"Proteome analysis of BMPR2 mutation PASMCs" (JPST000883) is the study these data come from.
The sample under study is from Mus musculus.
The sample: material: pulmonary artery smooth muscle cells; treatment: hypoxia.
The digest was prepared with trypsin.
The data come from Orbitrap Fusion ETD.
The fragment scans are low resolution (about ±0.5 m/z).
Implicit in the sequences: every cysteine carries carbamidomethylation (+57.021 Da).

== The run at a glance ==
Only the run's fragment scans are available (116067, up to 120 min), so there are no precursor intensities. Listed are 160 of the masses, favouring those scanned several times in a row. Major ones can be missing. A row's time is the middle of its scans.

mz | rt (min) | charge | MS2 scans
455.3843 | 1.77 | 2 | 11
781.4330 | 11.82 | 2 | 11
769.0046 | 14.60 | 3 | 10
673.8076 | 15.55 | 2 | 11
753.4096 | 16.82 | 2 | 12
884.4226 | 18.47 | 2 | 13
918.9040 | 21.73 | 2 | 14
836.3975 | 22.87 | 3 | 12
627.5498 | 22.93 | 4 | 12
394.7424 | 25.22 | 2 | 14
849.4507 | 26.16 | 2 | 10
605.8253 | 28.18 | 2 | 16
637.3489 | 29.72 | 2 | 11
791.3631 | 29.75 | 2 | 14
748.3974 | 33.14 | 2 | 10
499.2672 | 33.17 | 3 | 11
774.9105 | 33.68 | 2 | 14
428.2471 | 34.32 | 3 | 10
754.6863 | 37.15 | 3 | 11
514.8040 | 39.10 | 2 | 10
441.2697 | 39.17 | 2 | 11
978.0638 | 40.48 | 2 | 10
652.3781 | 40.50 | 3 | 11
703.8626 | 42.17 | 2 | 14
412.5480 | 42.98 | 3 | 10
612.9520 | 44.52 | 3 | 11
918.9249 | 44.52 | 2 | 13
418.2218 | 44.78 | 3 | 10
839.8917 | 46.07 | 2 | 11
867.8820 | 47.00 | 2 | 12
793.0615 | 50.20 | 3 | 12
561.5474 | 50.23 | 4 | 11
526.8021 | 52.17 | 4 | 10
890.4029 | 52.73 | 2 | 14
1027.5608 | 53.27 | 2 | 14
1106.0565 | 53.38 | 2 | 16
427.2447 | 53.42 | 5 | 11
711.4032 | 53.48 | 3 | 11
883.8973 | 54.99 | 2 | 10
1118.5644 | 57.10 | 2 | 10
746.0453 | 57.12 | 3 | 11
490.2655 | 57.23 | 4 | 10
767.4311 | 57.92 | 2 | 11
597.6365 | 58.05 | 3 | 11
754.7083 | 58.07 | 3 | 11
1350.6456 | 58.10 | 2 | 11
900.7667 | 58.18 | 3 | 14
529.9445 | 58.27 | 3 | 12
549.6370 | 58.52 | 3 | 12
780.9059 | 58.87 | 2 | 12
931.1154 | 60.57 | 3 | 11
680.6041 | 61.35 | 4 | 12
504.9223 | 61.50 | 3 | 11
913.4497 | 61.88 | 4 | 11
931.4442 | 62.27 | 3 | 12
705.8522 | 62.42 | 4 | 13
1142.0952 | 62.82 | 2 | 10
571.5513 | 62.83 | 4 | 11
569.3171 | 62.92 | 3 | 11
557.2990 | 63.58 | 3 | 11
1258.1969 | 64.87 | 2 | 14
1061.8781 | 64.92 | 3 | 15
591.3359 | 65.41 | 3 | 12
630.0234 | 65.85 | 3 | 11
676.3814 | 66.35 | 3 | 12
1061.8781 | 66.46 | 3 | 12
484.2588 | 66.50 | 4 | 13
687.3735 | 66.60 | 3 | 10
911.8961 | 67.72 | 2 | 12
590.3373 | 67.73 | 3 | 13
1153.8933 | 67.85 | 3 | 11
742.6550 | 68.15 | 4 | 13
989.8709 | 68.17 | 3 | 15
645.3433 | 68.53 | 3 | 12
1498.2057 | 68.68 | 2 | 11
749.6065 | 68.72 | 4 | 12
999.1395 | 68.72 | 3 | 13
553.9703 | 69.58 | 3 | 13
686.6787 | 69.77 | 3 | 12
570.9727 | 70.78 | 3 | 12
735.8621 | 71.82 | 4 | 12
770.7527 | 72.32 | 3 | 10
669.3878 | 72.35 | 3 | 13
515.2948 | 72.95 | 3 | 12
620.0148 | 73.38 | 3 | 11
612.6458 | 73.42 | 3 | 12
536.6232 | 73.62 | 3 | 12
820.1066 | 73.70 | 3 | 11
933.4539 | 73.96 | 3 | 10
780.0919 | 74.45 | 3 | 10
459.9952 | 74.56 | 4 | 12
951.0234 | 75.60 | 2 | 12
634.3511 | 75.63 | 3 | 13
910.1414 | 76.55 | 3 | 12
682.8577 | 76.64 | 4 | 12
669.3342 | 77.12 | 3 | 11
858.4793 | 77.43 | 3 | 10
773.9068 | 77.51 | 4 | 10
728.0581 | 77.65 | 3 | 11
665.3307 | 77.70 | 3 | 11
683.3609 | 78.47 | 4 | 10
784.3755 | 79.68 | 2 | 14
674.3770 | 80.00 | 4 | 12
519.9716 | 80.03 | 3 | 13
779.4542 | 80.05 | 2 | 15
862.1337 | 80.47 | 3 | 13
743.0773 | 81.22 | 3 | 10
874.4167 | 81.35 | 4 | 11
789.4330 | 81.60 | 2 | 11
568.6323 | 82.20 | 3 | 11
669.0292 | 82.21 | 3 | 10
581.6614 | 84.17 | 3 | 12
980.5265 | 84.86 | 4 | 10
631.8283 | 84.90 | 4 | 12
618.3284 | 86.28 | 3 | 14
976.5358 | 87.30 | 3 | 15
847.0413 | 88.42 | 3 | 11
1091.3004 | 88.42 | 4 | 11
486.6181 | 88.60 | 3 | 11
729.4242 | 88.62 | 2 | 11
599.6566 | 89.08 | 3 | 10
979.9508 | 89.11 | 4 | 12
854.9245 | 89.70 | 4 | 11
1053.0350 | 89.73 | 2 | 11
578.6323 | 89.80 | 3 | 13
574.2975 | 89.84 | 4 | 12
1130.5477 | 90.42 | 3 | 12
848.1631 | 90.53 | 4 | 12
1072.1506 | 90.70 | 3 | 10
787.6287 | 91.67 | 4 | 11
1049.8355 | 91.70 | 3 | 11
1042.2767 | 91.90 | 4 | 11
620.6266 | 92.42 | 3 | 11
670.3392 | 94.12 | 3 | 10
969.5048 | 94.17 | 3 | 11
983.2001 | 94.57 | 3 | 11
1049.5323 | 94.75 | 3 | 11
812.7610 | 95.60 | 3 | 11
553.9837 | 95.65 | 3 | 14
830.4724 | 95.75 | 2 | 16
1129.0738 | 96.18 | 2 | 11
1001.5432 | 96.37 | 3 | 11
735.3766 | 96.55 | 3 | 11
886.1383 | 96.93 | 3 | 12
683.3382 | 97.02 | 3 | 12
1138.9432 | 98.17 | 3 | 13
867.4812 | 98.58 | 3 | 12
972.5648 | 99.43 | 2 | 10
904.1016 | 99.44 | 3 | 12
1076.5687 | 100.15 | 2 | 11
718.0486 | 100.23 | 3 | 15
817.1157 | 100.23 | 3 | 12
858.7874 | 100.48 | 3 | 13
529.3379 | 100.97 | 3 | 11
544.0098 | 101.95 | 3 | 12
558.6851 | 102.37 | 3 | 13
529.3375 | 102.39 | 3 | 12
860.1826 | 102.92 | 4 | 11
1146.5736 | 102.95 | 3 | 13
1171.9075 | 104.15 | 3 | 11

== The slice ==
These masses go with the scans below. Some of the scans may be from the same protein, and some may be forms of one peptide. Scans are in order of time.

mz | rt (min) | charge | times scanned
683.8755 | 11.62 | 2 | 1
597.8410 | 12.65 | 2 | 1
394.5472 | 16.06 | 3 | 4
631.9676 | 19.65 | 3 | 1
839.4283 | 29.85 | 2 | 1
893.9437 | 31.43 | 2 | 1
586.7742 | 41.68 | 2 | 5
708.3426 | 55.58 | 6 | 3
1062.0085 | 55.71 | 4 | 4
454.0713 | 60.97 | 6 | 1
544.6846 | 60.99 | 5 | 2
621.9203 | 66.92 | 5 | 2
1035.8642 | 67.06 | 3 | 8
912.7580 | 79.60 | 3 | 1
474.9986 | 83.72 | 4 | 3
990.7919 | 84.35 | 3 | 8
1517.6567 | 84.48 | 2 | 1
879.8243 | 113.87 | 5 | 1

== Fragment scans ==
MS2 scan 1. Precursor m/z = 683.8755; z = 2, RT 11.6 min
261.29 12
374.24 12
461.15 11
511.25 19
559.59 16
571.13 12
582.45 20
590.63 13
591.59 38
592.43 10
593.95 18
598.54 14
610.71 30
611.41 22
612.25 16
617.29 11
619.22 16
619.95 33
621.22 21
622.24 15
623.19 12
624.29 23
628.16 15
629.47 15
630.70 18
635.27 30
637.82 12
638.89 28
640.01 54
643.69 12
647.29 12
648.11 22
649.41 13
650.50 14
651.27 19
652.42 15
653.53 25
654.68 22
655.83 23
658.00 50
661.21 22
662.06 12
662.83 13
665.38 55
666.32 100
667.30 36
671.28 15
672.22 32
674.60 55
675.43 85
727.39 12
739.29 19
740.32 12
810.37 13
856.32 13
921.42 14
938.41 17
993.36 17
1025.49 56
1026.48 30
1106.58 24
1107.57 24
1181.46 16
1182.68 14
Interpreted peaks:
y2	261.29
y3	374.24
y4	511.25
y5	640.01
y6	739.29
y7	810.37
y8	938.41
y9	1025.49
y11	1181.46
y11++	591.59
b7	628.16
b8	727.39
b9	856.32
b10	993.36
b11	1106.58
y8-NH3	921.42
precursor-H2O++	674.60
y9 iso1	1026.48
Match: GKGVSQAVEHINK
Probability correct: 99%
Could also be: nothing close

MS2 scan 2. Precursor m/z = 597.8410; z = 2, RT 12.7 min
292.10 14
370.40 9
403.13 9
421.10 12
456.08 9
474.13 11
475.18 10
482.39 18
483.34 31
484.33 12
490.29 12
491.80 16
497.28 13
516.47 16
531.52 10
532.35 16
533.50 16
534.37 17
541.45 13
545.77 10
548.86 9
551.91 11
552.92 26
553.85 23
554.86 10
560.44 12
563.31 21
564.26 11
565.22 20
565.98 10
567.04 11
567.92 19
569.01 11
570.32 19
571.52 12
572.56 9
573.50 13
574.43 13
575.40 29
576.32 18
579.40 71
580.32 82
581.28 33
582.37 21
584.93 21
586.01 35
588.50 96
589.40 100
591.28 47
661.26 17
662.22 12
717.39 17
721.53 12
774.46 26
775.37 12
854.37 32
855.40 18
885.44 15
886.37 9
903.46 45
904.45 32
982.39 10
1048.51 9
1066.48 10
Interpreted peaks:
y6	661.26
y7	774.46
y8	903.46
b2	292.10
b3	421.10
b4	534.37
b5	591.28
b9	1048.51
b3-H2O	403.13
precursor-H2O++	588.50
y7 iso1	775.37
y8 iso1	904.45
Match: YKELGEKLSK
Probability correct: 99%
Could also be: nothing close

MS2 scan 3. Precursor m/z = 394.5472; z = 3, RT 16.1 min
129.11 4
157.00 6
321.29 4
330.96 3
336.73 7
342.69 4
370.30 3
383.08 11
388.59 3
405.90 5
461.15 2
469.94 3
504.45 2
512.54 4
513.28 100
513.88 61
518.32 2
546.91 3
Interpreted peaks:
y6++	370.30
y7++	405.90
y8++	469.94
y9++	513.28
b2	157.00
Match: GVSQAVEHINK
Probability correct: 99%
Could also be: nothing close

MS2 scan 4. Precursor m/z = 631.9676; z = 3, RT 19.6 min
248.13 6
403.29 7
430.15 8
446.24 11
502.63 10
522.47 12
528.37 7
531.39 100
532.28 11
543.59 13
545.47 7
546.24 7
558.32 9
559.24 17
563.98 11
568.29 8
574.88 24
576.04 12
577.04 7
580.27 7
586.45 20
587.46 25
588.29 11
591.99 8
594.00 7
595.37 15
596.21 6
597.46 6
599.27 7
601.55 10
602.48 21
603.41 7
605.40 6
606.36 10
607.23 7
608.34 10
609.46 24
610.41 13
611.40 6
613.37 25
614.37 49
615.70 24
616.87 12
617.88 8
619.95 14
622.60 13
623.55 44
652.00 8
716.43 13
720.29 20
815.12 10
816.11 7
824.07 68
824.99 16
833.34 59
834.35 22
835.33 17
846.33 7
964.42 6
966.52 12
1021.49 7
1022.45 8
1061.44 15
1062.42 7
Interpreted peaks:
y2	248.13
y9	964.42
y10	1061.44
y10++	531.39
y12++	652.00
b7	833.34
y5-NH3	559.24
y13++ or b13++	716.43
y7 or b6	720.29
y15++ or b15++	824.07
b7 iso1	834.35
y10 iso1	1062.42
Match: SCSQEKIPEDGSLNTTK
Probability correct: 99%
Could also be: nothing close

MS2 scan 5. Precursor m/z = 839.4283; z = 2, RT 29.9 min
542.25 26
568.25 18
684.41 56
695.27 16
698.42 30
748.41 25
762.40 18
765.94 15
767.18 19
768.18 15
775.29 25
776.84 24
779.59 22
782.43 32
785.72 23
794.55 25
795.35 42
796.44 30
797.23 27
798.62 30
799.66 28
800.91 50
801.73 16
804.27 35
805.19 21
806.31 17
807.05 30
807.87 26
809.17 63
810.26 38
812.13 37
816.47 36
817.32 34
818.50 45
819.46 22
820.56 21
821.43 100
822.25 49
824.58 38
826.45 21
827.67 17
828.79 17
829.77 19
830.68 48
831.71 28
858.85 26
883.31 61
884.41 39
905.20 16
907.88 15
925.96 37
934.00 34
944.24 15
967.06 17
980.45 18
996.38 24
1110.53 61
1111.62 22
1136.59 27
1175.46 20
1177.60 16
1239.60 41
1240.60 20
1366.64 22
Interpreted peaks:
y4	542.25
y6	698.42
y7	826.45
y8	883.31
y9	996.38
y10	1110.53
y11	1239.60
y12++	684.41
y13++	765.94
b4	568.25
b6	795.35
b8	980.45
b10	1136.59
b12	1366.64
precursor-H2O++	830.68
y8 iso1	884.41
y10 iso1	1111.62
y11 iso1	1240.60
Match: FYKENLGQGVMVHR
Probability correct: 99%
Could also be: nothing close

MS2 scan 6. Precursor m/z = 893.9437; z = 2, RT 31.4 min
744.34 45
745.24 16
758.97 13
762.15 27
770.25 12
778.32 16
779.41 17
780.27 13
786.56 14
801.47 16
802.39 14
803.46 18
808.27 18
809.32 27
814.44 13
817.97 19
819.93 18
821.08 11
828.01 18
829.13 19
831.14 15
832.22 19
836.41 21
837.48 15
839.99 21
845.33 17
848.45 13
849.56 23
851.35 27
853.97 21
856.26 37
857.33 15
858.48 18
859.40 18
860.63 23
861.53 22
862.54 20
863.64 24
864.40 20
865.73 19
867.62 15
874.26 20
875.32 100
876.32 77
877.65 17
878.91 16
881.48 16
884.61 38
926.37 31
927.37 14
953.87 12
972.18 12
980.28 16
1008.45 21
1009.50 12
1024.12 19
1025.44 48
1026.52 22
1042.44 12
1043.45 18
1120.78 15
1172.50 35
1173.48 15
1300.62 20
Interpreted peaks:
y7	926.37
y8	1025.44
y9	1172.50
y10	1300.62
y6-NH3	778.32
y8-NH3	1008.45
b7-H2O or y12++	744.34
precursor-H2O++	884.61
y7 iso1	927.37
y8-NH3 iso1	1009.50
y8 iso1	1026.52
y9 iso1	1173.48
Match: TAKGEKFVMQEEFSR
Probability correct: 99%
Could also be: nothing close

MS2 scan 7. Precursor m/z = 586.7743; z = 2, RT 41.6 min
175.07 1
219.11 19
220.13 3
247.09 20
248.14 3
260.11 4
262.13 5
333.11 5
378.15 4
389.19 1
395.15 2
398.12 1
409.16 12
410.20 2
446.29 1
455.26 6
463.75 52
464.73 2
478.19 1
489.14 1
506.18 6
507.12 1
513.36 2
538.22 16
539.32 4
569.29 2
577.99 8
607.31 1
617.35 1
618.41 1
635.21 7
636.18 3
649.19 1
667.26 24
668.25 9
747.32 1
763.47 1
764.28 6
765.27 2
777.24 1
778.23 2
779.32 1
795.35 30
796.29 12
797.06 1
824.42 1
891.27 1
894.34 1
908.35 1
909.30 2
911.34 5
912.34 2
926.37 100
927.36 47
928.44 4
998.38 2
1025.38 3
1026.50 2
Interpreted peaks:
y2	262.13
y3	409.16
y4	538.22
y5	667.26
y6	795.35
y7	926.37
y7++	463.75
y8	1025.38
y8++	513.36
b2	247.09
b3	378.15
b4	506.18
b5	635.21
b6	764.28
b7	911.34
b8	998.38
y7-NH3	909.30
a2	219.11
y3 iso1	410.20
b4 iso1	507.12
y4 iso1	539.32
b5 iso1	636.18
y5 iso1	668.25
b6 iso1	765.27
y6 iso1	796.29
b7 iso1	912.34
y7 iso1	927.36
y8 iso1	1026.50
Match: FVMQEEFSR
Probability correct: 99%
Could also be: nothing close

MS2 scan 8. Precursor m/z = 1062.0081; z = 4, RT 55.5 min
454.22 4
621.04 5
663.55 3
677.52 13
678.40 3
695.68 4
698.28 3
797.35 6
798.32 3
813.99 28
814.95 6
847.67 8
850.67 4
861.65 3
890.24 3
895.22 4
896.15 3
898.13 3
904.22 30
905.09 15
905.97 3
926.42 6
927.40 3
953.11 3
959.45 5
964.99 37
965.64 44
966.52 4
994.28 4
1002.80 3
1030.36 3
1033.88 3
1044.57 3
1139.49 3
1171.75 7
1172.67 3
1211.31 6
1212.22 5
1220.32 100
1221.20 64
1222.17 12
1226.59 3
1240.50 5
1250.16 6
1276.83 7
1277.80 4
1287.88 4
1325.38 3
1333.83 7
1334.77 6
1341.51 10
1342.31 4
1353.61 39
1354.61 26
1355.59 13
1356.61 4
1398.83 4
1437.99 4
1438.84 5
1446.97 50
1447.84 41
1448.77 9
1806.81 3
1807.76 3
Interpreted peaks:
y8	797.35
b7	847.67
y12 or b22-NH3++	1220.32
y8 iso1	798.32
Match: CQDGSLWHQEAVTACAVTSLIKDLNINDHNGNPSAPPSK
Probability correct: 90%
Could also be: nothing close

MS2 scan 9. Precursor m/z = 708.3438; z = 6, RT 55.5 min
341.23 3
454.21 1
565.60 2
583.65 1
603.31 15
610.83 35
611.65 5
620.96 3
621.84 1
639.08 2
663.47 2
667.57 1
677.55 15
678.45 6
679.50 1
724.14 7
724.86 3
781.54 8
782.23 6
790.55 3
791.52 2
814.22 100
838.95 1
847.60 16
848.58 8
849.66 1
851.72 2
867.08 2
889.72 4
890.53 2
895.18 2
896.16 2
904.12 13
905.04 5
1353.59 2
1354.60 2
Interpreted peaks:
y12++	610.83
y15++	781.54
y19+++	677.55
b7	847.60
b7 iso1	848.58
Match: CQDGSLWHQEAVTACAVTSLIKDLNINDHNGNPSAPPSK
Probability correct: 60%
Could also be: nothing close

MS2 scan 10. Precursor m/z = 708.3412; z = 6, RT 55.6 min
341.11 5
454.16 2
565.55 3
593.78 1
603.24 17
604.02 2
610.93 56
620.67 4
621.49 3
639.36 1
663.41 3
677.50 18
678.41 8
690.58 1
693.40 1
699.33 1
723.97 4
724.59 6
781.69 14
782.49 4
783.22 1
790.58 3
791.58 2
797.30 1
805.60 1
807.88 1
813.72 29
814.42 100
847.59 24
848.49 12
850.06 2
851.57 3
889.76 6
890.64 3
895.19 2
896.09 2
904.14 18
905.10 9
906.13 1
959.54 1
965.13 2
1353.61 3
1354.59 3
Interpreted peaks:
y12++	610.93
y14++	724.59
y15++	781.69
b7	847.59
b22-H2O+++ or b22-NH3+++	813.72
b7 iso1	848.49
Match: CQDGSLWHQEAVTACAVTSLIKDLNINDHNGNPSAPPSK
Probability correct: 60%
Could also be: nothing close

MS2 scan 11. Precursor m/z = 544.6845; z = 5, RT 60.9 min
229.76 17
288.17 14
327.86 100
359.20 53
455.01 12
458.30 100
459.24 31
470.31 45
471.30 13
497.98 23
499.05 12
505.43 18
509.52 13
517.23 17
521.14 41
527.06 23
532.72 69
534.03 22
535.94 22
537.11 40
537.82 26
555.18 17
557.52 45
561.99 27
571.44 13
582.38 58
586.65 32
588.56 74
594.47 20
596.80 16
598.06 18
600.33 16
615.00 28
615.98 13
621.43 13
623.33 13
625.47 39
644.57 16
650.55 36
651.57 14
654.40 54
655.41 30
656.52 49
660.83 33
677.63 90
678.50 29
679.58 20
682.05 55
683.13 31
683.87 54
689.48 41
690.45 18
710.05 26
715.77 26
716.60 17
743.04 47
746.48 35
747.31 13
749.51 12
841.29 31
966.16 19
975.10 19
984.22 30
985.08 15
Interpreted peaks:
y2	288.17
y3	359.20
y4	458.30
y4++	229.76
y5	557.52
y6	654.40
y6++	327.86
y11++	571.44
y12++	615.00
b10++	596.80
b11++	625.47
b12++	682.05
b13++	746.48
b14+++	527.06
b16+++	594.47
b18++	984.22
b18+++	656.52
b19+++	689.48
b18-H2O++	975.10
y4 iso1	459.24
y6 iso1	655.41
Match: KTFSHELSDFGLESTTGEVPVVAIR
Probability correct: 99%
Could also be: nothing close

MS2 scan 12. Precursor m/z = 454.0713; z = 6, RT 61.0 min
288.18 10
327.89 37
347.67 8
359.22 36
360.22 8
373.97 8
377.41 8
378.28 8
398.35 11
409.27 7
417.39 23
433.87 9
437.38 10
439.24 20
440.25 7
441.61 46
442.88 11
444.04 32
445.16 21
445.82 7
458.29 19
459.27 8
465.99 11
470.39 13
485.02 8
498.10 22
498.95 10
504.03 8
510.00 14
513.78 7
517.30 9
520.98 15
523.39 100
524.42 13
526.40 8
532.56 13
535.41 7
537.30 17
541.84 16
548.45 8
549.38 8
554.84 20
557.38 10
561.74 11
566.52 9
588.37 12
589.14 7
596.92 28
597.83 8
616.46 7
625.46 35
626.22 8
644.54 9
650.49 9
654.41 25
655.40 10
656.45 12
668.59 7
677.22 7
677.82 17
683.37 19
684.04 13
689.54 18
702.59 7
The same neutral mass as scan 11, at another charge and at about the same time. Recurring here: that scan's b10++, b11++, y2, y3, y4, y5, y6 and y6++.
Interpreted peaks:
y2	288.18
y3	359.22
y4	458.29
y5	557.38
y6	654.41
y6++	327.89
b9++	523.39
b10++	596.92
b11++	625.46
y4 iso1	459.27
y6 iso1	655.40
Match: KTFSHELSDFGLESTTGEVPVVAIR
Probability correct: 99%
Could also be: nothing close

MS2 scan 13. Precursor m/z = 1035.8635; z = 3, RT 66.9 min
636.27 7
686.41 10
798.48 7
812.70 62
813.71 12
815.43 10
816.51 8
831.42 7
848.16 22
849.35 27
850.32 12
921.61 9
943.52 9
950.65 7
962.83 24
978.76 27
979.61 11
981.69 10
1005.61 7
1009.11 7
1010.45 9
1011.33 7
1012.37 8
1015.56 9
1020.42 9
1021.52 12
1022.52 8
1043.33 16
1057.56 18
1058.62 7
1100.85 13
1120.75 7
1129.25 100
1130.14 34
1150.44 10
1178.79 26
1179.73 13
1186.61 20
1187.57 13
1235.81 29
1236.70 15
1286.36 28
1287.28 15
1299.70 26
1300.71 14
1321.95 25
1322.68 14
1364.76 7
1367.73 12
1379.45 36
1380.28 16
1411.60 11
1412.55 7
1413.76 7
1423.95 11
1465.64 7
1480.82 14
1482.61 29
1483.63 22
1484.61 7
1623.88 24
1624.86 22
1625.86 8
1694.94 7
Interpreted peaks:
y6	686.41
y7	815.43
y8	943.52
y9	1057.56
y10	1186.61
y11	1299.70
y14	1623.88
y14++	812.70
y15	1694.94
y15++	848.16
y16++	921.61
y18++	978.76
y19++	1043.33
y20++	1100.85
y21++	1129.25
y22++	1178.79
y23++	1235.81
y24++	1286.36
y25++	1321.95
y26++	1379.45
b6	636.27
b8	849.35
b10	1021.52
b11	1150.44
b14	1411.60
b15	1482.61
b27++	1423.95
y7-NH3	798.48
b8-H2O	831.42
b15-NH3	1465.64
b8 iso1	850.32
b10 iso1	1022.52
y9 iso1	1058.62
y10 iso1	1187.57
y11 iso1	1300.71
b14 iso1	1412.55
b15 iso1	1483.63
y14 iso1	1624.86
Match: YGKDATNVGDEGGFAPNILENKEALELLK
Probability correct: 99%
Could also be: nothing close

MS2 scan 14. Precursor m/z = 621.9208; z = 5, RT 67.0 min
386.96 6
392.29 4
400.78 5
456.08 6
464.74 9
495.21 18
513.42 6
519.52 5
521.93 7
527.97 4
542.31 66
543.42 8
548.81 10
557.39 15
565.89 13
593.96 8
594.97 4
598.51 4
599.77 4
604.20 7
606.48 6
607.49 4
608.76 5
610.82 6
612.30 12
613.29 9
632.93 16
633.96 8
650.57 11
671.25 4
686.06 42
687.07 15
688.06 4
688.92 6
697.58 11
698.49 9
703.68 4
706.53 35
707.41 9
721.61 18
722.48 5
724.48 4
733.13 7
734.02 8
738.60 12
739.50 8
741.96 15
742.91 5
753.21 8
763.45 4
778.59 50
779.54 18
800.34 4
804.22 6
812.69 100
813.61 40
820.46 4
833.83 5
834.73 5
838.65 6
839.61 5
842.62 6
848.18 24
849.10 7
Interpreted peaks:
y10++	593.96
y11++	650.57
y14++	812.69
y14+++	542.31
y15++	848.18
y15+++	565.89
b13++	632.93
b14++	706.53
b15++	741.96
Match: YGKDATNVGDEGGFAPNILENKEALELLK
Probability correct: 90%
Could also be: nothing close

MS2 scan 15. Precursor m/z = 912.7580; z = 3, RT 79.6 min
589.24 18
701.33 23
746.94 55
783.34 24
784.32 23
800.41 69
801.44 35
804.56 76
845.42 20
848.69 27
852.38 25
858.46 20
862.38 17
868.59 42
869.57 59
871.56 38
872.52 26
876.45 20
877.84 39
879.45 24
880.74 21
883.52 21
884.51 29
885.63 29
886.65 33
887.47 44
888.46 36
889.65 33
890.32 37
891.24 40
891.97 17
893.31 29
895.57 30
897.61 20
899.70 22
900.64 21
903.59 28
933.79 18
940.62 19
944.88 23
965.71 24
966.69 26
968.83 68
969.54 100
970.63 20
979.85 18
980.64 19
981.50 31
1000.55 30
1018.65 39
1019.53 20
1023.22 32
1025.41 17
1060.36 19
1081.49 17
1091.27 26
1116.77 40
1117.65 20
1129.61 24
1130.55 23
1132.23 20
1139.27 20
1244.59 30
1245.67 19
Interpreted peaks:
y5	589.24
y7	890.32
y12++	746.94
y13++	804.56
y16++	968.83
y17++	1018.65
y19++	1116.77
b6	701.33
b7	800.41
b8	887.47
b9	1000.55
b10	1129.61
b11	1244.59
b17++	981.50
b7-NH3	783.34
b7 iso1	801.44
b11 iso1	1245.67
Match: VQNYPVVSIEDPFDQDDWGAWQK
Probability correct: 90%
Could also be: nothing close

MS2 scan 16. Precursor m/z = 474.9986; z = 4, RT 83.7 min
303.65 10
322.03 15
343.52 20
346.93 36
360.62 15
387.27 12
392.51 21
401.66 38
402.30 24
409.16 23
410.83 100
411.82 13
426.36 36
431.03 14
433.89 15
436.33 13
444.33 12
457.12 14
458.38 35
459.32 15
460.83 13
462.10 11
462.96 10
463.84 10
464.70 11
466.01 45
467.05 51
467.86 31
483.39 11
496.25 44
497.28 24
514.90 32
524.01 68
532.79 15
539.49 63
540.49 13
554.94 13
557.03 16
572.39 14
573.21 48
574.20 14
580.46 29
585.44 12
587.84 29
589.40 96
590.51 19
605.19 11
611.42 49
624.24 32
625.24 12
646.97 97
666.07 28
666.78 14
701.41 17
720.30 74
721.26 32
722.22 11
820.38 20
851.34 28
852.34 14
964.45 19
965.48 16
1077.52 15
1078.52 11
Interpreted peaks:
y2	322.03
y3	409.16
y4	496.25
y6	624.24
y8	820.38
y8++	410.83
y9++	467.05
y10++	524.01
y11++	589.40
b5	573.21
b6	720.30
b7	851.34
b8	964.45
b9	1077.52
b9++	539.49
b10++	587.84
b12++	666.07
b13++	701.41
b5 iso1	574.20
y6 iso1	625.24
b6 iso1	721.26
b7 iso1	852.34
b9 iso1	1078.52
Match: LAMQEFMILPVGASSFR
Probability correct: 99%
Could also be: nothing close

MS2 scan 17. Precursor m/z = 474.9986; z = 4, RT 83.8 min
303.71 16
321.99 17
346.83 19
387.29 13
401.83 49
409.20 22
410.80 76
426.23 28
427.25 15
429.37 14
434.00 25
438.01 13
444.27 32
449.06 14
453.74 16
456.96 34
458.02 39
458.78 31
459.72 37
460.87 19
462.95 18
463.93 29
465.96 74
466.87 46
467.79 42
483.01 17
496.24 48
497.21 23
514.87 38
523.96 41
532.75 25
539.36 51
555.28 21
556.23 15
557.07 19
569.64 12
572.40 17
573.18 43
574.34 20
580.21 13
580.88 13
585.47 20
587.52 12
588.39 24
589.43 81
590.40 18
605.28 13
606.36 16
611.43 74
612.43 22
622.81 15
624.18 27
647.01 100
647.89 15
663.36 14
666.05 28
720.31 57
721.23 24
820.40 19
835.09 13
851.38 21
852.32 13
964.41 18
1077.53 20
Same precursor as scan 16 and at about the same time. Shared peaks include that scan's y2, y3, y4, y6, y8, y8++, y10++ and y11++.
Interpreted peaks:
y2	321.99
y3	409.20
y4	496.24
y6	624.18
y8	820.40
y8++	410.80
y10++	523.96
y11++	589.43
b4	444.27
b5	573.18
b6	720.31
b7	851.38
b8	964.41
b8++	483.01
b9	1077.53
b9++	539.36
b12++	666.05
y6-H2O	606.36
b5-H2O	555.28
b4-H2O or b7++	426.23
b5 iso1	574.34
b6 iso1	721.23
b7 iso1	852.32
Match: LAMQEFMILPVGASSFR
Probability correct: 99%
Could also be: nothing close

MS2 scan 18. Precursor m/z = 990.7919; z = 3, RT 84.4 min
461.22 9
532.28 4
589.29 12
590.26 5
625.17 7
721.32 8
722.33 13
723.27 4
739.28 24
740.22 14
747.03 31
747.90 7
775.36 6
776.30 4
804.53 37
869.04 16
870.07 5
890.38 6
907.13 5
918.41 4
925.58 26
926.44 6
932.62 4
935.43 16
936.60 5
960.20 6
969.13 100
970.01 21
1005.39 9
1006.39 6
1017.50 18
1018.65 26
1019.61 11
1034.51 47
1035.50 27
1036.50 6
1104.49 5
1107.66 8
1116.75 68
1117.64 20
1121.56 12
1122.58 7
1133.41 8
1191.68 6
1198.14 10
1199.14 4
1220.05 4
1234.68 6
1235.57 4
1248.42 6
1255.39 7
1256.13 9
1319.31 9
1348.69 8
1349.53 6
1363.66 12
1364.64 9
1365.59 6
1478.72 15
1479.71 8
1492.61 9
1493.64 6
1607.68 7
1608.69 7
Compared with scan 15, this peptide measures about 234.10 Da heavier. The peaks in common include that scan's y5, y7, y12++, y13++, y16++, y17++ and y19++. Shifted by that mass: that scan's b6 to 935.43 (b8 here), b7 to 1034.51 (b9 here), b8 to 1121.56 (b10 here), b9 to 1234.68 (b11 here), b10 to 1363.66 (b12 here).
Interpreted peaks:
y3	461.22
y4	532.28
y5	589.29
y6	775.36
y7	890.38
y8	1005.39
y9	1133.41
y10	1248.42
y12	1492.61
y12++	747.03
y13	1607.68
y13++	804.53
y14++	869.04
y15++	925.58
y16++	969.13
y17++	1018.65
y19++	1116.75
y20++	1198.14
y22++	1319.31
b6	739.28
b8	935.43
b9	1034.51
b10	1121.56
b11	1234.68
b12	1363.66
b13	1478.72
b20++	1191.68
b21++	1220.05
b23++	1348.69
y19-H2O++	1107.66
b6-H2O	721.32
b6-NH3	722.33
b8-NH3	918.41
b9-NH3	1017.50
b10-NH3	1104.49
y5 iso1	590.26
b6-NH3 iso1	723.27
b6 iso1	740.22
b8 iso1	936.60
y8 iso1	1006.39
b9 iso1	1035.50
b10 iso1	1122.58
b11 iso1	1235.57
b12 iso1	1364.64
b13 iso1	1479.71
y12 iso1	1493.64
y13 iso1	1608.69
Match: SFVQNYPVVSIEDPFDQDDWGAWQK
Probability correct: 99%
Could also be: nothing close

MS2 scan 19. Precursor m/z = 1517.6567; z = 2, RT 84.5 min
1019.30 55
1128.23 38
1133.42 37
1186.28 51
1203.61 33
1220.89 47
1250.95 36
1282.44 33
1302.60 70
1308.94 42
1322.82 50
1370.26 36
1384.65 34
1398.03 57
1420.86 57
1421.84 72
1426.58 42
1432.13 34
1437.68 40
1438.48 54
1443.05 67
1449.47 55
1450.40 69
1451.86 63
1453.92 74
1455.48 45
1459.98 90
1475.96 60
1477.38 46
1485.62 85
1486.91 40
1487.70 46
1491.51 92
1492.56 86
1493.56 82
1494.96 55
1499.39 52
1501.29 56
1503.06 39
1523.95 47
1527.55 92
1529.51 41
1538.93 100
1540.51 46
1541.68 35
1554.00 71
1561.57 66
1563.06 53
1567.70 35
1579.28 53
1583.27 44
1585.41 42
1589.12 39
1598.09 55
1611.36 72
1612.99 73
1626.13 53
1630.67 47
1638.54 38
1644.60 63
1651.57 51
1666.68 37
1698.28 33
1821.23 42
Interpreted peaks: none
Match: not identified

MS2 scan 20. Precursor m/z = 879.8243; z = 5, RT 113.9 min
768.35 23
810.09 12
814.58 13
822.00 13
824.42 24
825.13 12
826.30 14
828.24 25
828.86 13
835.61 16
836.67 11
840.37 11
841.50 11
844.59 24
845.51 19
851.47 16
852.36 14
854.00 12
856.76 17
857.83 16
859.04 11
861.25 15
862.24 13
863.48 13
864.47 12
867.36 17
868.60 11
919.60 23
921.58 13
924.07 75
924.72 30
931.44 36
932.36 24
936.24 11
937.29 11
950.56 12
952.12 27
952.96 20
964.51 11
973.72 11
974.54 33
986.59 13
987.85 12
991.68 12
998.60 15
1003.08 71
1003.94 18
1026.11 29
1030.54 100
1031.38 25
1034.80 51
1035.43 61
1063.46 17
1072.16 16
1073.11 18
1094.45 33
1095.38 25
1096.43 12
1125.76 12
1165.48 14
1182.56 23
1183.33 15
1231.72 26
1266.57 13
Interpreted peaks:
y6	768.35
y7	931.44
y8	1094.45
y9	1165.48
y10	1266.57
b7	851.47
y7 iso1	932.36
y8 iso1	1095.38
Match: FIQDSIFGLCPHMTEDNKDLIQGKDLLTAYYDVDYEK
Probability correct: 90%
Could also be: nothing close

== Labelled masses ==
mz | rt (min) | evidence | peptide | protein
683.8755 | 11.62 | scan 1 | GKGVSQAVEHINK | Eno1
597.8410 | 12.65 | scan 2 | YKELGEKLSK | Pdia3
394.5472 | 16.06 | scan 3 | GVSQAVEHINK | Eno1
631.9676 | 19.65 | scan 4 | SCSQEKIPEDGSLNTTK | Tgfbr2
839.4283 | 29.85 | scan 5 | FYKENLGQGVMVHR | Ephx1
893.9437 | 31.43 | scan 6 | TAKGEKFVMQEEFSR | Pdia3
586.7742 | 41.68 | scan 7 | FVMQEEFSR | Pdia3
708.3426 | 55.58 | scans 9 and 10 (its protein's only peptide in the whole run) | CQDGSLWHQEAVTACAVTSLIKDLNINDHNGNPSAPPSK (uncertain) | Fam53b, if the peptide is right (rests on one peptide)
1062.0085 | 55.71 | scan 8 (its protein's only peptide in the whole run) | CQDGSLWHQEAVTACAVTSLIKDLNINDHNGNPSAPPSK | Fam53b (rests on one peptide)
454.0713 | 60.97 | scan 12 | KTFSHELSDFGLESTTGEVPVVAIR | Pdia3
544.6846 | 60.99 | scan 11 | KTFSHELSDFGLESTTGEVPVVAIR | Pdia3
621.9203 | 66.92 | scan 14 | YGKDATNVGDEGGFAPNILENKEALELLK | Eno1
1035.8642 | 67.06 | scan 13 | YGKDATNVGDEGGFAPNILENKEALELLK | Eno1
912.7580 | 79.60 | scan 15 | VQNYPVVSIEDPFDQDDWGAWQK | Eno1
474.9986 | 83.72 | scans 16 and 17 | LAMQEFMILPVGASSFR | Eno1
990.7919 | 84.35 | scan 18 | SFVQNYPVVSIEDPFDQDDWGAWQK | Eno1
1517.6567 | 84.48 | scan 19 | unknown | -
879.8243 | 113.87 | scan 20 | FIQDSIFGLCPHMTEDNKDLIQGKDLLTAYYDVDYEK | Pdia3

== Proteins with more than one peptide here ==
- Scans 1, 3, 13, 14, 15, 16, 17 and 18: 6 peptides of Alpha-enolase (Eno1, P17182). These scans cover residues 59-71, 163-179, 200-228 and 282-306 of its 434 residues.
- Scans 2, 6, 7, 11, 12 and 20: 5 peptides of Protein disulfide-isomerase A3 (Pdia3, P27773). These scans cover residues 235-271, 305-344 and 416-425 of its 505 residues.